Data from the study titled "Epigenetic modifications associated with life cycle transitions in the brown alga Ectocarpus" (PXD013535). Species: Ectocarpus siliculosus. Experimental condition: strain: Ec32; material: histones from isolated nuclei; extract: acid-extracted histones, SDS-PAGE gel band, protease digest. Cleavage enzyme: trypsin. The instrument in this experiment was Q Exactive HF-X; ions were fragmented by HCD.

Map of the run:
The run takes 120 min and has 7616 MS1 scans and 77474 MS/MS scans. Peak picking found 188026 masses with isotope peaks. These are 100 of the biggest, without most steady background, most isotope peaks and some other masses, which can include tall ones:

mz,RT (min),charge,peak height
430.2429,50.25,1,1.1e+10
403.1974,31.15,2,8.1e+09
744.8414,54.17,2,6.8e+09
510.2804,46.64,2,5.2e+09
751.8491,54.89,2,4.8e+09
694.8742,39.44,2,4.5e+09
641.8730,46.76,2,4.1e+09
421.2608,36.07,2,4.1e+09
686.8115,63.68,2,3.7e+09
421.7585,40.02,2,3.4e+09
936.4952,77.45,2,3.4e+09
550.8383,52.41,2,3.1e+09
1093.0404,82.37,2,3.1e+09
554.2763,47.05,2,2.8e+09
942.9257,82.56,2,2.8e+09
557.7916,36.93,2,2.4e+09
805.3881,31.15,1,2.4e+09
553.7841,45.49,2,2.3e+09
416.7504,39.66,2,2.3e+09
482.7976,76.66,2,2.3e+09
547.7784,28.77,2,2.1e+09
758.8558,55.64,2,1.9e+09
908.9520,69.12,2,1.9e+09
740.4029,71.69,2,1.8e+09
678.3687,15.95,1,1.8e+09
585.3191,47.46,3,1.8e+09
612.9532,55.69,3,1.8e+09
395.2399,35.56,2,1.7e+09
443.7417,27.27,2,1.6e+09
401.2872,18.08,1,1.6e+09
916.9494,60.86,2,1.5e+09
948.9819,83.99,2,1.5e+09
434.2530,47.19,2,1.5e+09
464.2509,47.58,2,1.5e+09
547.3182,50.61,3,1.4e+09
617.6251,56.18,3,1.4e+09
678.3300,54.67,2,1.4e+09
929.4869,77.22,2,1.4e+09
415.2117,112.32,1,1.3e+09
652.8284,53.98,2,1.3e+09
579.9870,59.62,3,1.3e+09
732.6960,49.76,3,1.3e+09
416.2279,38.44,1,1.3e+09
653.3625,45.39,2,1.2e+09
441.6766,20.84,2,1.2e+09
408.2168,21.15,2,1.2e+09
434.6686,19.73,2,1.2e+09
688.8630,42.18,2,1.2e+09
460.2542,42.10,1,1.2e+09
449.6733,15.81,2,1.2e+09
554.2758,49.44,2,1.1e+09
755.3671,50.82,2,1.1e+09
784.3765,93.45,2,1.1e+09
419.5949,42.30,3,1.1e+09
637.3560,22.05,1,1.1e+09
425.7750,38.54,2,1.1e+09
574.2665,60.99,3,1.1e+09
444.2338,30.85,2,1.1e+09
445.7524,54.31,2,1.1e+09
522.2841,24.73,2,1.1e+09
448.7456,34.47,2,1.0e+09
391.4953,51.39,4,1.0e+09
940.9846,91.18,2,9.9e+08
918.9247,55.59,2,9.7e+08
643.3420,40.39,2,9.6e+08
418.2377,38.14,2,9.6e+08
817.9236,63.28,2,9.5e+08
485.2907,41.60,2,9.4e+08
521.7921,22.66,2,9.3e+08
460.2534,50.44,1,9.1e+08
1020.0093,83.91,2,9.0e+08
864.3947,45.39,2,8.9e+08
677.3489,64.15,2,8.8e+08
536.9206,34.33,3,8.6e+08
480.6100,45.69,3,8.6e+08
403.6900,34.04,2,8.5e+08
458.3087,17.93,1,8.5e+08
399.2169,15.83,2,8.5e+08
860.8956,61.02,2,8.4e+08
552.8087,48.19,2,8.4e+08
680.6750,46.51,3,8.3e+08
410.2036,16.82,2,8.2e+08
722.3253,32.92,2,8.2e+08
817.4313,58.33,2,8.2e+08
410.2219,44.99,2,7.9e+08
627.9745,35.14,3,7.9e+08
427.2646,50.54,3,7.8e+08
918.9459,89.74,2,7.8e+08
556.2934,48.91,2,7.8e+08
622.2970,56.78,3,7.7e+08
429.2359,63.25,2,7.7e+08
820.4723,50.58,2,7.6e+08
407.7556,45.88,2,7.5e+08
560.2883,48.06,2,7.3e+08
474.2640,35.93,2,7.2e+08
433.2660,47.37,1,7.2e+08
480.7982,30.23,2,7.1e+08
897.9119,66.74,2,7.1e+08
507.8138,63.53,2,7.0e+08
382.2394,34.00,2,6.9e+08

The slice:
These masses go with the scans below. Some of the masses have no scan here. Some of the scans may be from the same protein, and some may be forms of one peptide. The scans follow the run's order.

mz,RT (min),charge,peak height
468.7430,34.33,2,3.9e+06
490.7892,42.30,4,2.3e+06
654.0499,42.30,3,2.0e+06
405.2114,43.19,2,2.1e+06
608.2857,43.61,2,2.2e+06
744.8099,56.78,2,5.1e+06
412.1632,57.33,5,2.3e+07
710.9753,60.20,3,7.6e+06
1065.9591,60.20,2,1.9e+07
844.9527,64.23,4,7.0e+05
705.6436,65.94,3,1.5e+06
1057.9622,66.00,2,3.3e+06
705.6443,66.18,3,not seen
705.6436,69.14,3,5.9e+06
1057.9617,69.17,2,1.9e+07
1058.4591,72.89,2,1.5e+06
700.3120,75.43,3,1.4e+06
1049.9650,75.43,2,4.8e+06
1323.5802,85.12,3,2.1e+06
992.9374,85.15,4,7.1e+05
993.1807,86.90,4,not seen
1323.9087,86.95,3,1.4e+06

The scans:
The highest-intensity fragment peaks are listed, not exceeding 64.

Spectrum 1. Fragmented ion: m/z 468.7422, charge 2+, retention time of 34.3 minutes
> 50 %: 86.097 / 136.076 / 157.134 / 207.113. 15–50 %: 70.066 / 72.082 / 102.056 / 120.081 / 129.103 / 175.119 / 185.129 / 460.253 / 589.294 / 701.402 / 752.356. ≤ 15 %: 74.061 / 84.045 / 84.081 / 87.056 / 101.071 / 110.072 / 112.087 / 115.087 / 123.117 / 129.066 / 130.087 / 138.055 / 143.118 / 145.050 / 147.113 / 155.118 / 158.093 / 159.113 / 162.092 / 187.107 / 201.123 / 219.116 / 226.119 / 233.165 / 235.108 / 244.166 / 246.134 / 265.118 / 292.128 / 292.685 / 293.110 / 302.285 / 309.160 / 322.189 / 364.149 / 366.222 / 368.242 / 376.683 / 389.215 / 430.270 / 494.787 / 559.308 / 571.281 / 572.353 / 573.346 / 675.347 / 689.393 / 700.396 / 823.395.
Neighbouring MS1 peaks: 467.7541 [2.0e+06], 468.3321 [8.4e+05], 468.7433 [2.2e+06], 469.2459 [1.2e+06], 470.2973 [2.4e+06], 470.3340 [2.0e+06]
Suggested sequence: LAYEAVDR (near certain)
From: Ribosomal protein L9 domain-containing protein (Esi_0044_0048, D8LNC1)
Assignments: 86.10 [imm(L/I)], 136.08 [imm(Y)], 207.11 [int AY-28], 157.13 [a2], 460.25 [y4], 175.12 [y1], 752.36 [y6], 589.29 [y5], 185.13 [b2], 72.08 [imm(V)], 102.06 [imm(E)], 823.40 [y7], 235.11 [int AY], 389.22 [y3], 84.05 [imm(E-18)], 571.28 [y5-18], 364.15 [int AYE], 158.09 [y1-17], 376.68 [y6(2+)], 112.09 [imm(R-17)]

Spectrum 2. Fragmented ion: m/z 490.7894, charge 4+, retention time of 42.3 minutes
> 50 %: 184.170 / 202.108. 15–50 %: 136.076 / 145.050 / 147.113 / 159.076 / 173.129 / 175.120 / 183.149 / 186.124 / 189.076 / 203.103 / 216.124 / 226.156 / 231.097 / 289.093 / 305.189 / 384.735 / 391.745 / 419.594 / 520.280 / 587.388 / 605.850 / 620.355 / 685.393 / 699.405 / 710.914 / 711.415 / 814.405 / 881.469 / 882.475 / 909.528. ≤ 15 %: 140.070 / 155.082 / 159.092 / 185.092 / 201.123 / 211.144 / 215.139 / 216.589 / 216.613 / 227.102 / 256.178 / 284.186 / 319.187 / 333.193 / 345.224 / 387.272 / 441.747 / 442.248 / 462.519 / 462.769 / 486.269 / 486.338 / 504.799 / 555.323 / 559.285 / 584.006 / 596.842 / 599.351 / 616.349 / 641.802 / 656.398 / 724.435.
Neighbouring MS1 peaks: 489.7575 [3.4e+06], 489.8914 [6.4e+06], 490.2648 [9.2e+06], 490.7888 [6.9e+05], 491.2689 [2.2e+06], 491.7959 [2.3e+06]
Suggested sequence: LPGSGKPITTVGQHTVLVR (near certain)
From: Ribosomal protein L9 domain-containing protein (Esi_0044_0048, D8LNC1)
Assignments: 175.12 [y1], 587.39 [y5], 909.53 [y8], 605.85 [y11(2+)], 183.15 [a2], 711.42 [y13(2+)+i], 710.91 [y13(2+)], 584.01 [y17(3+)], 462.52 [y18(4+)], 211.14 [b2], 256.18 [y2-18], 616.35 [y18(3+)], 555.32 [y10(2+)], 724.44 [y6], 504.80 [y9(2+)], 596.84 [y11-18(2+)], 462.77 [y18(4+)+i], 486.34 [y4], 387.27 [y3], 319.19 [b7(2+)]

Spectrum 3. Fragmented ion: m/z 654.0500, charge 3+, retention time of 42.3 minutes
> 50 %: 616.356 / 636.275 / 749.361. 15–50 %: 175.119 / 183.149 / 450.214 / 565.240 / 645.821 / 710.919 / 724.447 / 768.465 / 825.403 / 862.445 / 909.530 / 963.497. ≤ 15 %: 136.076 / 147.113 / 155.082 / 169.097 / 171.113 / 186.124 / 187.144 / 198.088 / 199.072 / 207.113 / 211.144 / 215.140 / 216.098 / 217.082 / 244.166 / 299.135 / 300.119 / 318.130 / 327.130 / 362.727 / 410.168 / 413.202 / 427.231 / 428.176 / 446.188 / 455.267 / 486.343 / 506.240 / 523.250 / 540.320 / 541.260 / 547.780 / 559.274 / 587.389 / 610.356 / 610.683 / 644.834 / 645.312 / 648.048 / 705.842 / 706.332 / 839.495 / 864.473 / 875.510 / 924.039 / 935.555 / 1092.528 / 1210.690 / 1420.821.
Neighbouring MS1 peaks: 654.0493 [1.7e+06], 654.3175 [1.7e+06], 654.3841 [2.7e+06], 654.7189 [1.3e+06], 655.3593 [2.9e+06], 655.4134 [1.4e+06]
Same neutral mass as scan 2, in a different charge state and at about the same time. The peaks in common include that scan's b2, y1, y4, y5, y6, y8, y13(2+) and y18(3+).
Suggested sequence: LPGSGKPITTVGQHTVLVR (near certain)
From: Ribosomal protein L9 domain-containing protein (Esi_0044_0048, D8LNC1)
Assignments: 616.36 [y18(3+)], 710.92 [y13(2+)], 909.53 [y8], 175.12 [y1], 183.15 [a2], 724.45 [y6], 587.39 [y5], 427.23 [int PGSGK], 875.51 [y17(2+)], 211.14 [b2], 1420.82 [y13], 299.14 [int PGSG], 362.73 [y6(2+)], 540.32 [b6], 455.27 [y8(2+)], 924.04 [y18(2+)], 1210.69 [y11], 486.34 [y4], 648.05 [parent-18(3+)]

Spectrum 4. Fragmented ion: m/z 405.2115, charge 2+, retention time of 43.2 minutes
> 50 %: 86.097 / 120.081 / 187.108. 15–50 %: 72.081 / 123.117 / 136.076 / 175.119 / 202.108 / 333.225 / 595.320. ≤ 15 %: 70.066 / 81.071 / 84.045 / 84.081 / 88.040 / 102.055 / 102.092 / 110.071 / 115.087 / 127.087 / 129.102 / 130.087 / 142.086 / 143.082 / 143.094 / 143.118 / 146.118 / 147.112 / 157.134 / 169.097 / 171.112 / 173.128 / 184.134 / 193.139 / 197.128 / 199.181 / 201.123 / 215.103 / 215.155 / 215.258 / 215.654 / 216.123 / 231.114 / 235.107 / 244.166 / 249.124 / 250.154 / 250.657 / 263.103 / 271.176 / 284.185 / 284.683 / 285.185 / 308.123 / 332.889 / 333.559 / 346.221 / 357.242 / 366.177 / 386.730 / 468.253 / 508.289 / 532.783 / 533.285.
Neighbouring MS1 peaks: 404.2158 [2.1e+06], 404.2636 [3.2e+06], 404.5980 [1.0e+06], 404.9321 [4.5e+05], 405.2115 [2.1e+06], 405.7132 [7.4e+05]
Suggested sequence: no confident match

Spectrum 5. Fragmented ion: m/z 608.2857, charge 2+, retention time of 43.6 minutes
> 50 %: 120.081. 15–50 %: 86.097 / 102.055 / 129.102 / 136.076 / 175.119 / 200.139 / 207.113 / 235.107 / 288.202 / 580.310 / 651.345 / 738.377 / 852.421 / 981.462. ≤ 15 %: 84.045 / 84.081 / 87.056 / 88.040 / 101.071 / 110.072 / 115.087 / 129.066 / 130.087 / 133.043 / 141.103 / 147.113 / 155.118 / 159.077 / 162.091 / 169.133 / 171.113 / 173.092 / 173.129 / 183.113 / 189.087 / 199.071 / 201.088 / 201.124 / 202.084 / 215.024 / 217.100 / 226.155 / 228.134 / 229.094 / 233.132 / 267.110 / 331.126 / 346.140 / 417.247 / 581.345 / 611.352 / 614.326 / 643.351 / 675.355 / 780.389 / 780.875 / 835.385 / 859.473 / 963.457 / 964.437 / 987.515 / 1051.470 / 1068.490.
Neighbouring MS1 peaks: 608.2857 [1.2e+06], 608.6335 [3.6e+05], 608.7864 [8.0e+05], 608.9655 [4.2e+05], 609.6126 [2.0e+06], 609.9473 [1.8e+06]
Suggested sequence: FSENSAYELR (near certain)
From: Asn/thr-rich large protein family protein (Esi_0024_0055, D8LJ44)
Assignments: 120.08 [imm(F)], 86.10 [imm(L/I)], 207.11 [a2], 175.12 [y1], 852.42 [y7], 136.08 [imm(Y)], 580.31 [y4], 981.46 [y8], 288.20 [y2], 235.11 [b2], 738.38 [y6], 651.35 [y5], 102.06 [imm(E)], 1068.49 [y9], 217.10 [b2-18], 417.25 [y3], 346.14 [b3-18], 84.05 [imm(E-18)], 964.44 [y8-17], 1051.47 [y9-17], 835.39 [y7-17], 159.08 [int SA], 963.46 [y8-18], 331.13 [int SEN], 87.06 [imm(N)], 202.08 [int NS]

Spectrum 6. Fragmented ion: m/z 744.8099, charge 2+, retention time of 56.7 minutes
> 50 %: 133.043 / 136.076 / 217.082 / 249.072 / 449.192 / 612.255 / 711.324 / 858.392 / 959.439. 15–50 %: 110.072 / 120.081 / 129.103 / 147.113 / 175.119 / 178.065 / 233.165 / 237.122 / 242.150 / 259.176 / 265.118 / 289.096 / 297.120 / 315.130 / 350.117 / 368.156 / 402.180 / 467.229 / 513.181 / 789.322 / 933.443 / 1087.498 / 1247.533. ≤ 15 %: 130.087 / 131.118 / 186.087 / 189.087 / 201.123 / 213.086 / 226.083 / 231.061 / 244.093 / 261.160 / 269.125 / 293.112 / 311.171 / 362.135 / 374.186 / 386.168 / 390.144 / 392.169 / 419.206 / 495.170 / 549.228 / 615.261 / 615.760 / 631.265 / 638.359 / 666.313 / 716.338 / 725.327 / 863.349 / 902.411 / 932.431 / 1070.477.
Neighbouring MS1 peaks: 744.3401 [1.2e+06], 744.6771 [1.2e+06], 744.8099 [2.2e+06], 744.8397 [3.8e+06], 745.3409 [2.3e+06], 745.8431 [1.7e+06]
Suggested sequence: ENAAYEGGAIYTDD (near certain)
From: Asn/thr-rich large protein family protein (Esi_0024_0055, D8LJ44)
Assignments: 136.08 [imm(Y)], 249.07 [y2], 242.15 [int GAI], 297.12 [b3-18], 350.12 [y3], 315.13 [b3], 368.16 [b4-18], 513.18 [y4], 244.09 [b2], 386.17 [b4], 863.35 [b9], 495.17 [y4-18], 231.06 [y2-18], 226.08 [b2-18], 549.23 [b5], 186.09 [int GGA]

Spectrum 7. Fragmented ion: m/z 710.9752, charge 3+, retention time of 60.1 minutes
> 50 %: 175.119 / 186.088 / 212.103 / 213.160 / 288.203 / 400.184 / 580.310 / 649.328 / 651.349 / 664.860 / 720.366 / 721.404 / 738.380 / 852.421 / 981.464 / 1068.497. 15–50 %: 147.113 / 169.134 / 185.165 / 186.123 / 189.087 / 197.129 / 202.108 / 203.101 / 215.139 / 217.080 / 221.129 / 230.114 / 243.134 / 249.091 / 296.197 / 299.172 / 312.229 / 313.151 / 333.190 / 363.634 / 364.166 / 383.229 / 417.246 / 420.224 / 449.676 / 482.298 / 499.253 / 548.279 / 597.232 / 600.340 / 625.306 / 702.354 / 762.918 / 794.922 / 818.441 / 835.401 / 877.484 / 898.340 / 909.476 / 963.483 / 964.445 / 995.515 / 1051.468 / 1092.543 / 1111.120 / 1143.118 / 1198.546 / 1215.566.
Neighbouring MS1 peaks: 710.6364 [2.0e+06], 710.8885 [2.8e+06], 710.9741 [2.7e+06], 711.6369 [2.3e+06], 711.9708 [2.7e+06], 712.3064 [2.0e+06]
Against scan 5, this peptide measures about 915.35 Da heavier. Shared peaks include that scan's y2, y3, y4, y5, y6, y7, y8 and y9.
Suggested sequence: M(ox)TFNSM(ox)ATFSENSAYELR (near certain)
From: Asn/thr-rich large protein family protein (Esi_0024_0055, D8LJ44)
Assignments: 852.42 [y7], 1068.50 [y9], 720.37 [y6-18], 580.31 [y4], 738.38 [y6], 651.35 [y5], 175.12 [y1], 288.20 [y2], 981.46 [y8], 1215.57 [y10], 249.09 [b2], 835.40 [y7-17], 1051.47 [y9-17], 898.34 [b8-18], 417.25 [y3], 964.45 [y8-17], 1198.55 [y10-17], 597.23 [b5], 215.14 [int EL-28], 243.13 [int EL]

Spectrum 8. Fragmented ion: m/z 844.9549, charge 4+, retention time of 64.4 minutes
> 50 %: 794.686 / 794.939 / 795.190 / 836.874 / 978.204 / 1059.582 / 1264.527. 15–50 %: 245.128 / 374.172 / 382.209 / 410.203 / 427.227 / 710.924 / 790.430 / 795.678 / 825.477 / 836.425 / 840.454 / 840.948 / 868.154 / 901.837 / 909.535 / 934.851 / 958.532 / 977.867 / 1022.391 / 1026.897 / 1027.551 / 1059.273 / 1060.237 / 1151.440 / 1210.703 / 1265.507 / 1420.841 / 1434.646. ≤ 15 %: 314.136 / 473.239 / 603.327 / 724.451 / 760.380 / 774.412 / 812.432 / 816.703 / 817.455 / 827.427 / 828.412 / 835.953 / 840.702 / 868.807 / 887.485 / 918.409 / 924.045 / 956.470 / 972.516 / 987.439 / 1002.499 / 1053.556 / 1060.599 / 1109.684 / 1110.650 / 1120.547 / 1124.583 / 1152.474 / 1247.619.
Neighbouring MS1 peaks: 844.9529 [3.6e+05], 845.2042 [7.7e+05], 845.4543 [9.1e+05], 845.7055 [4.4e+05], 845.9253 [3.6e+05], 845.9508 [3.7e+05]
Compared with scan 2, the neutral mass is about 1416.66 Da heavier. The peaks in common include scan 2's y6, y8 and y13(2+).
Suggested sequence: NSPFEVTEEEVRLPGSGKPITTVGQHTVLVR (very likely)
From: Ribosomal protein L9 domain-containing protein (Esi_0044_0048, D8LNC1)
Assignments: 794.94 [y29(4+)+i], 795.19 [y29(4+)+2i], 978.20 [y27(3+)+i], 794.69 [y29(4+)], 901.84 [y25(3+)], 909.54 [y8], 977.87 [y27(3+)], 934.85 [y26(3+)], 1026.90 [y28(3+)], 710.92 [y13(2+)], 1420.84 [y13], 840.95 [parent-17(4+)+i], 1210.70 [y11], 868.15 [y24(3+)], 840.45 [parent-18(4+)], 924.05 [y18(2+)], 840.70 [parent-17(4+)], 724.45 [y6]

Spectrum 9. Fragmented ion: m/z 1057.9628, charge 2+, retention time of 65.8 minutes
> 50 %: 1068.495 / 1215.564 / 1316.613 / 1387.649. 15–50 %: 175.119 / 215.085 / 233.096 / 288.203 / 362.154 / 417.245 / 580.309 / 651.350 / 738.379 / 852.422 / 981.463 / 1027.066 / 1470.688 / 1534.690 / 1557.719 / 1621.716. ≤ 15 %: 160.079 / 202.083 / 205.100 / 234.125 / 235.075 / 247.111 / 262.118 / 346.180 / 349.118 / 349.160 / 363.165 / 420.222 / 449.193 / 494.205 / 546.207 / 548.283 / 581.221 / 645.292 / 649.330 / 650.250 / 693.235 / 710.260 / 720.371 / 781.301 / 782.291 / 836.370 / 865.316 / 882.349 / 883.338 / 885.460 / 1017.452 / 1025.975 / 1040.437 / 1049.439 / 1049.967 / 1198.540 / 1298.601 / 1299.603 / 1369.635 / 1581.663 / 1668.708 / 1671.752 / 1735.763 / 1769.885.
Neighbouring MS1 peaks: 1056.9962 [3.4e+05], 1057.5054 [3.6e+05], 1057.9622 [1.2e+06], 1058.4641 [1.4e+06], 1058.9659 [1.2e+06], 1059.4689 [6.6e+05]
Against scan 7, the neutral mass is about 15.99 Da lighter. The peaks in common include that scan's y3, y4, y5, y6, y7, y8, y9 and y10. Moved by the same mass: that scan's b2 to 233.10.
Suggested sequence: MTFNSM(ox)ATFSENSAYELR (near certain)
From: Asn/thr-rich large protein family protein (Esi_0024_0055, D8LJ44)
Assignments: 1068.50 [y9], 1316.61 [y11], 1215.56 [y10], 1387.65 [y12], 852.42 [y7], 288.20 [y2], 175.12 [y1], 981.46 [y8], 580.31 [y4], 417.25 [y3], 738.38 [y6], 233.10 [b2], 1557.72 [y14-64], 1621.72 [y14], 362.15 [b3-18], 215.09 [b2-18], 651.35 [y5], 1470.69 [y13-64], 1534.69 [y13], 262.12 [int FN], 205.10 [a2], 494.21 [b4], 363.17 [int TFN], 1735.76 [y15], 1369.64 [y12-18], 720.37 [y6-18], 1049.44 [parent-17(2+)], 782.29 [b7-17], 1671.75 [y15-64], 882.35 [b8-18], 781.30 [b7-18], 1299.60 [y11-18+i], 235.08 [int SM(ox)], 1298.60 [y11-18], 1198.54 [y10-17], 202.08 [int NS], 349.12 [int NSM(ox)], 234.13 [int FN-28], 710.26 [b6-18], 883.34 [b8-17]

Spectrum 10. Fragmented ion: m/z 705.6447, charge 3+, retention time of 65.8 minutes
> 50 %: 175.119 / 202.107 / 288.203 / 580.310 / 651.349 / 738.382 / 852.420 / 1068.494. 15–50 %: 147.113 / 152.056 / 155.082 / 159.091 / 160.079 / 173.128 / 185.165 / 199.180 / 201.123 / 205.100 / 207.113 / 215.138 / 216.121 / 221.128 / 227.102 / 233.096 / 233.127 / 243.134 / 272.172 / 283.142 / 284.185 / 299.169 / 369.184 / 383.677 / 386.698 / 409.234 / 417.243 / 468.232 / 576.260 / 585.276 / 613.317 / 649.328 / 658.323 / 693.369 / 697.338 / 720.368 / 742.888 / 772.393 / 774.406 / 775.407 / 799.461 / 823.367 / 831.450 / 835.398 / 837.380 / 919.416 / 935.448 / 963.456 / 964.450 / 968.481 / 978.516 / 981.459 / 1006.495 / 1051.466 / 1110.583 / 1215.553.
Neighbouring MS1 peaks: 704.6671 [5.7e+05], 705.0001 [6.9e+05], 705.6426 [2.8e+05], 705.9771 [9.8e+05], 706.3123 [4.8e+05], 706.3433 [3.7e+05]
The same neutral mass as scan 9, in a different charge state and at about the same time. The peaks in common include that scan's y3, y4, y5, y6, y7, y8, y9 and y10.
Suggested sequence: MTFNSM(ox)ATFSENSAYELR (very likely); or M(ox)TFNSMATFSENSAYELR (long shot)
Localization is not certain.
From: Asn/thr-rich large protein family protein (Esi_0024_0055, D8LJ44)
Assignments, assuming the first: 852.42 [y7], 175.12 [y1], 580.31 [y4], 738.38 [y6], 651.35 [y5], 288.20 [y2], 1068.49 [y9], 981.46 [y8], 205.10 [a2], 1051.47 [y9-17], 417.24 [y3], 233.10 [b2], 835.40 [y7-17], 964.45 [y8-17], 1215.55 [y10], 720.37 [y6-18], 963.46 [y8-18]

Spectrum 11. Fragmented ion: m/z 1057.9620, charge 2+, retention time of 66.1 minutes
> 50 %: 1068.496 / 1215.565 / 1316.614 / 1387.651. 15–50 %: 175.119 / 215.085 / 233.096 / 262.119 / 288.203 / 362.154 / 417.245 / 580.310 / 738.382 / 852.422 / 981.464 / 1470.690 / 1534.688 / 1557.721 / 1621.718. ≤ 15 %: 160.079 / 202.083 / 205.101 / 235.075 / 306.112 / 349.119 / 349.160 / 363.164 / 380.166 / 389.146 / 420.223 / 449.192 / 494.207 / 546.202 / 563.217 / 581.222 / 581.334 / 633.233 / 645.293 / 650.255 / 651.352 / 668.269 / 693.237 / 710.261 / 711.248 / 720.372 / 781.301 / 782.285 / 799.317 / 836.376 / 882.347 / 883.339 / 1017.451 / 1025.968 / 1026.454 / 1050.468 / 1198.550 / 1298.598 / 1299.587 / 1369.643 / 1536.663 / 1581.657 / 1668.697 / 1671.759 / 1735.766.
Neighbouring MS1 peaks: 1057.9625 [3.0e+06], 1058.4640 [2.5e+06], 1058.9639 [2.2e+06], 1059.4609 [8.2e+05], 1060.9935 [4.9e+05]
Same precursor as scan 9 and at about the same time. Shared peaks include scan 9's y8, y9, y10, y11, y12, y13, y14 and y15.
Suggested sequence: MTFNSM(ox)ATFSENSAYELR (near certain)
From: Asn/thr-rich large protein family protein (Esi_0024_0055, D8LJ44)
Assignments: 1068.50 [y9], 1316.61 [y11], 1215.57 [y10], 1387.65 [y12], 288.20 [y2], 852.42 [y7], 981.46 [y8], 175.12 [y1], 417.25 [y3], 580.31 [y4], 362.15 [b3-18], 738.38 [y6], 1621.72 [y14], 1557.72 [y14-64], 215.09 [b2-18], 233.10 [b2], 1470.69 [y13-64], 1534.69 [y13], 262.12 [int FN], 651.35 [y5], 205.10 [a2], 363.16 [int TFN], 494.21 [b4], 1369.64 [y12-18], 1025.97 [parent-64(2+)], 1735.77 [y15], 720.37 [y6-18], 1299.59 [y11-17], 1671.76 [y15-64], 882.35 [b8-18], 235.08 [int SM(ox)], 1298.60 [y11-18], 202.08 [int NS], 349.12 [int NSM(ox)], 1198.55 [y10-17], 781.30 [b7-18], 799.32 [b7], 883.34 [b8-17], 782.29 [b7-17], 710.26 [b6-18], 380.17 [b3], 711.25 [b6-17], 306.11 [int SM(ox)A]

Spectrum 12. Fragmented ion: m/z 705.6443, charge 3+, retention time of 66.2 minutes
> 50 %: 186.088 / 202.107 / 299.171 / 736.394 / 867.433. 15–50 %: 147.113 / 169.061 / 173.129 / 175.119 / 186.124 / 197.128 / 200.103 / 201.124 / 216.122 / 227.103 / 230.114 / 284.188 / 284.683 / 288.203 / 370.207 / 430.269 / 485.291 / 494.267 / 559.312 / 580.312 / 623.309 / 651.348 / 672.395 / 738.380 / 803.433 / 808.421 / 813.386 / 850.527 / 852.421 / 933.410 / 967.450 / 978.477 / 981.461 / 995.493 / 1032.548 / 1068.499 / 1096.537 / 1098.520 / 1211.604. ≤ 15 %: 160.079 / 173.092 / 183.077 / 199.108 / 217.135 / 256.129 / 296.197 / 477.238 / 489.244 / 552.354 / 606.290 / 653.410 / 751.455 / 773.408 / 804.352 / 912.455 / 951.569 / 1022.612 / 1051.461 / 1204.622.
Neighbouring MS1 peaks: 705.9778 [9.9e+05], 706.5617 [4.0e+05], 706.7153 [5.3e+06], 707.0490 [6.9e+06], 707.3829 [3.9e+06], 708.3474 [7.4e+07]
Same neutral mass as scan 9, in a different charge state and at about the same time. The peaks in common include scan 9's y1, y2, y4, y5, y6, y7, y8 and y9.
Suggested sequence: MTFNSM(ox)ATFSENSAYELR (toss-up); or M(ox)TFNSMATFSENSAYELR (long shot)
Localization is not certain.
From: Asn/thr-rich large protein family protein (Esi_0024_0055, D8LJ44)
Assignments, assuming the first: 852.42 [y7], 580.31 [y4], 738.38 [y6], 651.35 [y5], 175.12 [y1], 1068.50 [y9], 288.20 [y2], 933.41 [y16-17(2+)], 981.46 [y8]

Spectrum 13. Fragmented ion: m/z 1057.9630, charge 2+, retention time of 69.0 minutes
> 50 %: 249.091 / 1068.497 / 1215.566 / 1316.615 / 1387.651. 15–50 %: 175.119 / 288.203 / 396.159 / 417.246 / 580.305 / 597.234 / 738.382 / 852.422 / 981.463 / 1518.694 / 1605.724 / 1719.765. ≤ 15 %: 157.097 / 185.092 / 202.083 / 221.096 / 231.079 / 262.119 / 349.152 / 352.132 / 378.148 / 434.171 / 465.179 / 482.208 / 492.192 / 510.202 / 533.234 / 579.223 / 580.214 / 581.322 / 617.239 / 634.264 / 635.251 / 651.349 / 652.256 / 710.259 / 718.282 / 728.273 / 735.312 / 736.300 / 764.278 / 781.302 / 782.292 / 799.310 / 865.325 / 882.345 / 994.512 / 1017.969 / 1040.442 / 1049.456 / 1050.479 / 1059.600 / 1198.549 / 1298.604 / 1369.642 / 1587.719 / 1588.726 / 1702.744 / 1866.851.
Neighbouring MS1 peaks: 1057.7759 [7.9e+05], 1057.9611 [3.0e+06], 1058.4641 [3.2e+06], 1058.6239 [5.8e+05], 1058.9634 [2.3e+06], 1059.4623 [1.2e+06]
The same precursor as scan 9, but 3 min later. A modification may sit on another residue here, which would move the fragments between the two sites. The peaks in common include scan 9's y5, y6, y7, y8, y9, y10, y11 and y12.
Suggested sequence: M(ox)TFNSMATFSENSAYELR (near certain)
From: Asn/thr-rich large protein family protein (Esi_0024_0055, D8LJ44)
Assignments: 1316.62 [y11], 1387.65 [y12], 1068.50 [y9], 1215.57 [y10], 249.09 [b2], 1605.72 [y14], 1518.69 [y13], 288.20 [y2], 852.42 [y7], 1719.77 [y15], 175.12 [y1], 396.16 [b3], 981.46 [y8], 417.25 [y3], 580.31 [y4], 597.23 [b5], 738.38 [y6], 651.35 [y5], 221.10 [a2], 510.20 [b4], 579.22 [b5-18], 1866.85 [y16], 1369.64 [y12-18], 231.08 [b2-18], 262.12 [int FN], 1702.74 [y15-17], 349.15 [int FNS], 378.15 [b3-18], 782.29 [b7-17], 710.26 [b6-18], 1298.60 [y11-18], 492.19 [b4-18], 185.09 [b2-64], 735.31 [b7-64], 533.23 [b5-64], 1050.48 [y9-18], 882.35 [b8-18], 202.08 [int NS], 781.30 [b7-18], 799.31 [b7], 482.21 [a4], 1588.73 [y14-18+i], 728.27 [b6], 1049.46 [parent-17(2+)], 1587.72 [y14-18], 1198.55 [y10-17]

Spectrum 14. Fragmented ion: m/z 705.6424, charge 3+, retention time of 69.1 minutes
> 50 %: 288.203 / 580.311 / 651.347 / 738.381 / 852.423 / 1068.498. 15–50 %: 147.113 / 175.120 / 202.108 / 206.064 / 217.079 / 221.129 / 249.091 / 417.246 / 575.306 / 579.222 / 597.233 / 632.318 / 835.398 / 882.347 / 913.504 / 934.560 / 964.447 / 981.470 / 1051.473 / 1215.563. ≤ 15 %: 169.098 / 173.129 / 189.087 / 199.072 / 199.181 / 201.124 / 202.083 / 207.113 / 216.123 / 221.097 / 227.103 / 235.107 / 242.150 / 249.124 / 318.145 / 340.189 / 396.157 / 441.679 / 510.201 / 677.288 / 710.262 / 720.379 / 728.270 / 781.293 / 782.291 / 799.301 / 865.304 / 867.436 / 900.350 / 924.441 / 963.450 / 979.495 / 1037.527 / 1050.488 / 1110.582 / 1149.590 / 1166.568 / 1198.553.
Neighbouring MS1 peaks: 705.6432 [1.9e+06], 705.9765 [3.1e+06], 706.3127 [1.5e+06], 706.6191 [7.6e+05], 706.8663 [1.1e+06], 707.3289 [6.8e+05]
Same neutral mass as scan 11, in a different charge state, but 3 min later. A modification may sit on another residue here, which would move the fragments between the two sites. Recurring here: scan 11's y3, y4, y5, y6, y7, y8, y9 and y10.
Suggested sequence: M(ox)TFNSMATFSENSAYELR (near certain)
From: Asn/thr-rich large protein family protein (Esi_0024_0055, D8LJ44)
Assignments: 852.42 [y7], 1068.50 [y9], 580.31 [y4], 738.38 [y6], 651.35 [y5], 288.20 [y2], 981.47 [y8], 175.12 [y1], 1051.47 [y9-17], 249.09 [b2], 597.23 [b5], 882.35 [b8-18], 835.40 [y7-17], 417.25 [y3], 221.13 [int TF-28], 964.45 [y8-17], 1215.56 [y10], 579.22 [b5-18], 1050.49 [y9-18], 728.27 [b6], 396.16 [b3], 710.26 [b6-18], 235.11 [int FS], 207.11 [int FS-28], 202.08 [int NS], 249.12 [int TF], 799.30 [b7], 782.29 [b7-17], 1198.55 [y10-17], 720.38 [y6-18], 963.45 [y8-18], 781.29 [b7-18], 510.20 [b4], 221.10 [a2], 900.35 [b8]

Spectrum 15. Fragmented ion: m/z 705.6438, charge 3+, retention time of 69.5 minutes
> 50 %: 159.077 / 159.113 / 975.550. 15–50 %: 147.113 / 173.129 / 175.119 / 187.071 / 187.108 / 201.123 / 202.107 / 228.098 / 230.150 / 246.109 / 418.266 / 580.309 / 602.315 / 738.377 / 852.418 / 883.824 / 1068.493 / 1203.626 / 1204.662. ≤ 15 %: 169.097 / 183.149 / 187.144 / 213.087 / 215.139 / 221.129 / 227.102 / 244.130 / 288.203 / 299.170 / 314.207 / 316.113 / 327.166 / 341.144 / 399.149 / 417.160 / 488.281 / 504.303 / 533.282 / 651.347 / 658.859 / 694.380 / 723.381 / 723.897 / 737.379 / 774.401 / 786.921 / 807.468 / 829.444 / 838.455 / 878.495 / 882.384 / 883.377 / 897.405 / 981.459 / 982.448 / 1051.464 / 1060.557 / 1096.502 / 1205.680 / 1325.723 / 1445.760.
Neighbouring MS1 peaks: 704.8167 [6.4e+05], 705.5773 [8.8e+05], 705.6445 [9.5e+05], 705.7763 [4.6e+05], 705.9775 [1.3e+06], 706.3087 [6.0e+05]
Same neutral mass as scan 11, at another charge, but 3 min later. Recurring here: scan 11's y1, y2, y4, y5, y6, y7, y8 and y9.
Suggested sequence: MTFNSM(ox)ATFSENSAYELR (toss-up); or M(ox)TFNSMATFSENSAYELR (long shot)
Localization is not certain.
From: Asn/thr-rich large protein family protein (Esi_0024_0055, D8LJ44)
Assignments, assuming the first: 852.42 [y7], 738.38 [y6], 1068.49 [y9], 580.31 [y4], 175.12 [y1], 288.20 [y2], 651.35 [y5], 981.46 [y8], 1051.46 [y9-17]

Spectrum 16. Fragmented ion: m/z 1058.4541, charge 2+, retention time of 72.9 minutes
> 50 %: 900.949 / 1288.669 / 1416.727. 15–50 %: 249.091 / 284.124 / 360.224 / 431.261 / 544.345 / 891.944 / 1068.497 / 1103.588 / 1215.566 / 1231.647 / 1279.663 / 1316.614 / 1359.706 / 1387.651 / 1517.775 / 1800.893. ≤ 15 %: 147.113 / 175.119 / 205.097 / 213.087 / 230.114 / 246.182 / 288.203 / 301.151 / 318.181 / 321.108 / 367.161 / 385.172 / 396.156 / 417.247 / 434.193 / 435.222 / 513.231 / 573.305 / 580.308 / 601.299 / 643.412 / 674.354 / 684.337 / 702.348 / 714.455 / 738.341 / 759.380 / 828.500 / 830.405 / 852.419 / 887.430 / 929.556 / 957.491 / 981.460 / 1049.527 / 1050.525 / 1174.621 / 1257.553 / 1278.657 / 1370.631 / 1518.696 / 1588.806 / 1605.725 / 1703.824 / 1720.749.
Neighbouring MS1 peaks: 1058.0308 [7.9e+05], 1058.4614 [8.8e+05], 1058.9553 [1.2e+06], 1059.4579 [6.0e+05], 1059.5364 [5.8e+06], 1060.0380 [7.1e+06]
Relative to scan 10, this peptide measures about 0.98 Da heavier. Recurring here: that scan's y1, y2, y3, y4, y7, y8, y9 and y10.
Suggested sequence: M(ox)TFN(deam)SMATFSENSAYELR (near certain)
From: Asn/thr-rich large protein family protein (Esi_0024_0055, D8LJ44)
Assignments: 1316.61 [y11], 1068.50 [y9], 249.09 [b2], 1387.65 [y12], 1215.57 [y10], 1720.75 [y15], 1518.70 [y13], 175.12 [y1], 288.20 [y2], 852.42 [y7], 396.16 [b3], 1370.63 [y12-17], 981.46 [y8], 1605.73 [y14], 580.31 [y4], 417.25 [y3]

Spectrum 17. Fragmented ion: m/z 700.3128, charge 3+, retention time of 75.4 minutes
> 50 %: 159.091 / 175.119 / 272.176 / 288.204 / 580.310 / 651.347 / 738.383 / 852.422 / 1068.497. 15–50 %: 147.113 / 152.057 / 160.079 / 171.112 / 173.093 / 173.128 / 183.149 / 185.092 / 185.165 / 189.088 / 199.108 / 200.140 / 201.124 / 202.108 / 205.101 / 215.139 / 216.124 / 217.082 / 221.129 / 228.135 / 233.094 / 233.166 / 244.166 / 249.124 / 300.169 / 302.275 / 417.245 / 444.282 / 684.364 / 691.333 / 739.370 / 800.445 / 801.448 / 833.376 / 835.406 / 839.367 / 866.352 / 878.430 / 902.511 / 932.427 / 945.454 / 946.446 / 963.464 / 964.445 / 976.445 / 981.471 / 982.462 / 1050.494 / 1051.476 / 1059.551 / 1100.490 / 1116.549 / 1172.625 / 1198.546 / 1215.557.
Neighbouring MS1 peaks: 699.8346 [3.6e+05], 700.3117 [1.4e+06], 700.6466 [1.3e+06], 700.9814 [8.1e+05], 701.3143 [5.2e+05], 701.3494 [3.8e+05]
Relative to scan 14, this peptide measures about 15.99 Da lighter. Recurring here: scan 14's y3, y4, y5, y6, y7, y8, y9 and y10.
Suggested sequence: MTFNSMATFSENSAYELR (near certain)
From: Asn/thr-rich large protein family protein (Esi_0024_0055, D8LJ44)
Assignments: 852.42 [y7], 580.31 [y4], 175.12 [y1], 738.38 [y6], 1068.50 [y9], 651.35 [y5], 288.20 [y2], 981.47 [y8], 1051.48 [y9-17], 233.09 [b2], 221.13 [int TF-28], 417.25 [y3], 205.10 [a2], 1198.55 [y10-17], 866.35 [b8-18], 217.08 [int SE], 964.45 [y8-17], 173.09 [int AT], 1050.49 [y9-18], 1215.56 [y10], 189.09 [int SE-28], 249.12 [int TF]

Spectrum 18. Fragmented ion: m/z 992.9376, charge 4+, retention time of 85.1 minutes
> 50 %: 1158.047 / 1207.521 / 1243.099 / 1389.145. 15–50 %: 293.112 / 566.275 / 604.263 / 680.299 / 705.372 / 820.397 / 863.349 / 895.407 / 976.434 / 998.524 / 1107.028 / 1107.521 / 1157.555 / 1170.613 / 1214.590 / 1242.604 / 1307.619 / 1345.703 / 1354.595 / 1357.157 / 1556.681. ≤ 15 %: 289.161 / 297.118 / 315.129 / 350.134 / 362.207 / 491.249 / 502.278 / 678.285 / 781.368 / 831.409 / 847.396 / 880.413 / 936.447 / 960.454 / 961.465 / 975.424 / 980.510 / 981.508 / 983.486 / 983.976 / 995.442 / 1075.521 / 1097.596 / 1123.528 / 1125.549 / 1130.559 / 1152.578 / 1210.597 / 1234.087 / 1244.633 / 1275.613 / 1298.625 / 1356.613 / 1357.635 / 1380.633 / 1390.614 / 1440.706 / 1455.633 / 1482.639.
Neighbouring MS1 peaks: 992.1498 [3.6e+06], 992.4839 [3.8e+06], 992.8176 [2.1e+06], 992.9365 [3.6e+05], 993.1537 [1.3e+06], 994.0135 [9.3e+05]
Suggested sequence: ENAAYEGGAIYTDDGSVANGEAASVTTFPDDTVFEDNR (very likely)
From: Asn/thr-rich large protein family protein (Esi_0024_0055, D8LJ44)
Assignments: 1207.52 [y10], 680.30 [y5], 1354.60 [y11], 976.43 [b10], 1556.68 [y13], 604.26 [y10(2+)], 863.35 [b9], 350.13 [int YEG], 289.16 [y2], 880.41 [y7], 1455.63 [y12], 995.44 [y8], 315.13 [b3], 297.12 [b3-18]
Likely also present: VVYEGLTGGLDFLKDDENINSQPFM(ox)R (3+, m/z 991.82): 362.21 [b3], 491.25 [b4], 566.28 [y4], 781.37 [y6], 895.41 [y7]

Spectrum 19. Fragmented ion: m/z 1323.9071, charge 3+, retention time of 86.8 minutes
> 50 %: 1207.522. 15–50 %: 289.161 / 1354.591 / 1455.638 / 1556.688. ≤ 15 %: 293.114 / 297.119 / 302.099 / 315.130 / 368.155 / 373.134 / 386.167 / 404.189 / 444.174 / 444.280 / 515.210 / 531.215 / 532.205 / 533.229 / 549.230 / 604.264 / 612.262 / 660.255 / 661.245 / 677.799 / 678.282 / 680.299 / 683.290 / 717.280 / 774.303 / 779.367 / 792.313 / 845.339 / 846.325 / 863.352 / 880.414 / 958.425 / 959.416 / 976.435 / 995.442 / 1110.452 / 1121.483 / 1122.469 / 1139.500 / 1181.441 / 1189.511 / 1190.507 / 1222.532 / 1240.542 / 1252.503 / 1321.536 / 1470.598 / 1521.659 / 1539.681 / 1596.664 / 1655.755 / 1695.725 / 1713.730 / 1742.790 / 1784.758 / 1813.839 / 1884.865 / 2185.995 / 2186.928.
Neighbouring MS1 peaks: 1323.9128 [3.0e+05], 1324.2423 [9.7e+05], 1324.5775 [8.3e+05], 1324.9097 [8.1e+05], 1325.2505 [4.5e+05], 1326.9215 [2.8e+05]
Against scan 18, this peptide measures about 0.98 Da heavier. Recurring here: scan 18's y5, y7, y8, y10, y10(2+), y11, y12 and y13.
Suggested sequence: ENAAYEGGAIYTDDGSVAN(deam)GEAASVTTFPDDTVFEDNR (very likely)
From: Asn/thr-rich large protein family protein (Esi_0024_0055, D8LJ44)
Assignments: 1207.52 [y10], 1556.69 [y13], 1354.59 [y11], 1455.64 [y12], 289.16 [y2], 976.44 [b10], 863.35 [b9], 680.30 [y5], 1742.79 [y15], 880.41 [y7], 995.44 [y8], 846.33 [b9-17], 604.26 [y10(2+)], 1139.50 [b11], 959.42 [b10-17], 1655.76 [y14], 315.13 [b3], 533.23 [y4], 677.80 [y11(2+)], 779.37 [y6], 549.23 [b5], 404.19 [y3], 845.34 [b9-18], 958.43 [b10-18], 386.17 [b4], 373.13 [int AN(deam)GE], 297.12 [b3-18], 368.16 [b4-18], 531.22 [b5-18], 1190.51 [y10-18+i], 1784.76 [b18], 1695.73 [b17-18], 774.30 [b8-18], 1189.51 [y10-18], 1713.73 [b17], 1884.87 [y17], 532.21 [b5-17], 1122.47 [b11-17], 1240.54 [b12], 660.26 [b6-18], 1121.48 [b11-18], 792.31 [b8], 1470.60 [b14], 293.11 [int YE], 717.28 [b7-18], 1222.53 [b12-18], 302.10 [int N(deam)GE], 661.25 [b6-17]

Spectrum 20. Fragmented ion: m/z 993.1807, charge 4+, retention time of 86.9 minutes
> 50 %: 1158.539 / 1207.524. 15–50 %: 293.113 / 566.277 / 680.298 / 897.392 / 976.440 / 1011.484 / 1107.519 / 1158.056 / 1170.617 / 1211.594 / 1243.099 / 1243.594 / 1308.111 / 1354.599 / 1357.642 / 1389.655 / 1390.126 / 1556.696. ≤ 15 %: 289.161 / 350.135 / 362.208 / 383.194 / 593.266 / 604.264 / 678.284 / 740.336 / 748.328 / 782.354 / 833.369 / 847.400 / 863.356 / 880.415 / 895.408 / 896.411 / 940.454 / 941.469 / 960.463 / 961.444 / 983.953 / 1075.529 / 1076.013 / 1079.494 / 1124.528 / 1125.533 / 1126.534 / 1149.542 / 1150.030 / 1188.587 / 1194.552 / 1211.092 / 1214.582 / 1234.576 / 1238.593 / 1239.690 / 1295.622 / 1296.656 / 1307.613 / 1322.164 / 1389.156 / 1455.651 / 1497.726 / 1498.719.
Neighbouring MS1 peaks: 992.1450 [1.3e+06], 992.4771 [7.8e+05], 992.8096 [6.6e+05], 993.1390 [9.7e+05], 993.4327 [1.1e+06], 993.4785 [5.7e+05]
The same neutral mass as scan 19, at another charge and at about the same time. The peaks in common include scan 19's y2, y5, y7, y10, y10(2+), y11, y12 and y13.
Suggested sequence: ENAAYEGGAIYTDDGSVAN(deam)GEAASVTTFPDDTVFEDNR (very likely)
From: Asn/thr-rich large protein family protein (Esi_0024_0055, D8LJ44)
Assignments: 1207.52 [y10], 1354.60 [y11], 680.30 [y5], 976.44 [b10], 1556.70 [y13], 1455.65 [y12], 289.16 [y2], 863.36 [b9], 880.42 [y7], 350.14 [int YEG], 604.26 [y10(2+)], 678.28 [b6]

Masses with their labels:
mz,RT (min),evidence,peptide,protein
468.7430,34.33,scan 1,LAYEAVDR,Ribosomal protein L9 domain-containing protein (D8LNC1)
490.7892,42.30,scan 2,LPGSGKPITTVGQHTVLVR,Ribosomal protein L9 domain-containing protein (D8LNC1)
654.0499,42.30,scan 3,LPGSGKPITTVGQHTVLVR,Ribosomal protein L9 domain-containing protein (D8LNC1)
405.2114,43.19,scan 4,unassigned,-
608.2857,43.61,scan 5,FSENSAYELR,Asn/thr-rich large protein family protein (D8LJ44)
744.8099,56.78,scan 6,ENAAYEGGAIYTDD,Asn/thr-rich large protein family protein (D8LJ44)
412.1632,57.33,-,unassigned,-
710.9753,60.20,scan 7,M(ox)TFNSM(ox)ATFSENSAYELR,Asn/thr-rich large protein family protein (D8LJ44)
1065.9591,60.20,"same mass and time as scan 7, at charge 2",M(ox)TFNSM(ox)ATFSENSAYELR,Asn/thr-rich large protein family protein (D8LJ44)
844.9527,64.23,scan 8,NSPFEVTEEEVRLPGSGKPITTVGQHTVLVR,Ribosomal protein L9 domain-containing protein (D8LNC1)
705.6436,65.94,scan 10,MTFNSM(ox)ATFSENSAYELR (site uncertain),Asn/thr-rich large protein family protein (D8LJ44)
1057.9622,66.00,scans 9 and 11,MTFNSM(ox)ATFSENSAYELR,Asn/thr-rich large protein family protein (D8LJ44)
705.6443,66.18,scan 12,MTFNSM(ox)ATFSENSAYELR (site uncertain),Asn/thr-rich large protein family protein (D8LJ44)
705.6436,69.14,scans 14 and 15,M(ox)TFNSMATFSENSAYELR,Asn/thr-rich large protein family protein (D8LJ44)
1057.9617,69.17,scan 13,M(ox)TFNSMATFSENSAYELR,Asn/thr-rich large protein family protein (D8LJ44)
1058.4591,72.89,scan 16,M(ox)TFN(deam)SMATFSENSAYELR,Asn/thr-rich large protein family protein (D8LJ44)
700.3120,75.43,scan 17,MTFNSMATFSENSAYELR,Asn/thr-rich large protein family protein (D8LJ44)
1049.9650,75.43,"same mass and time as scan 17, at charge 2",MTFNSMATFSENSAYELR,Asn/thr-rich large protein family protein (D8LJ44)
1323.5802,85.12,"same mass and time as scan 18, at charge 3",ENAAYEGGAIYTDDGSVANGEAASVTTFPDDTVFEDNR,Asn/thr-rich large protein family protein (D8LJ44)
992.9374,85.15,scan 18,ENAAYEGGAIYTDDGSVANGEAASVTTFPDDTVFEDNR,Asn/thr-rich large protein family protein (D8LJ44)
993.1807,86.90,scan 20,ENAAYEGGAIYTDDGSVAN(deam)GEAASVTTFPDDTVFEDNR,Asn/thr-rich large protein family protein (D8LJ44)
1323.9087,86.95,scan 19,ENAAYEGGAIYTDDGSVAN(deam)GEAASVTTFPDDTVFEDNR,Asn/thr-rich large protein family protein (D8LJ44)

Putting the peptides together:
- Scans 1, 2, 3 and 8: 3 peptides of Ribosomal protein L9 domain-containing protein (Esi_0044_0048, D8LNC1). These scans cover residues 81-88 and 145-175 of its 244 residues.
- Scans 5, 6, 7, 9, 10, 11, 12, 13, 14, 15, 16, 17, 18, 19 and 20: 4 peptides of Asn/thr-rich large protein family protein (Esi_0024_0055, D8LJ44). These scans cover residues 255-272 and 326-363 of its 381 residues.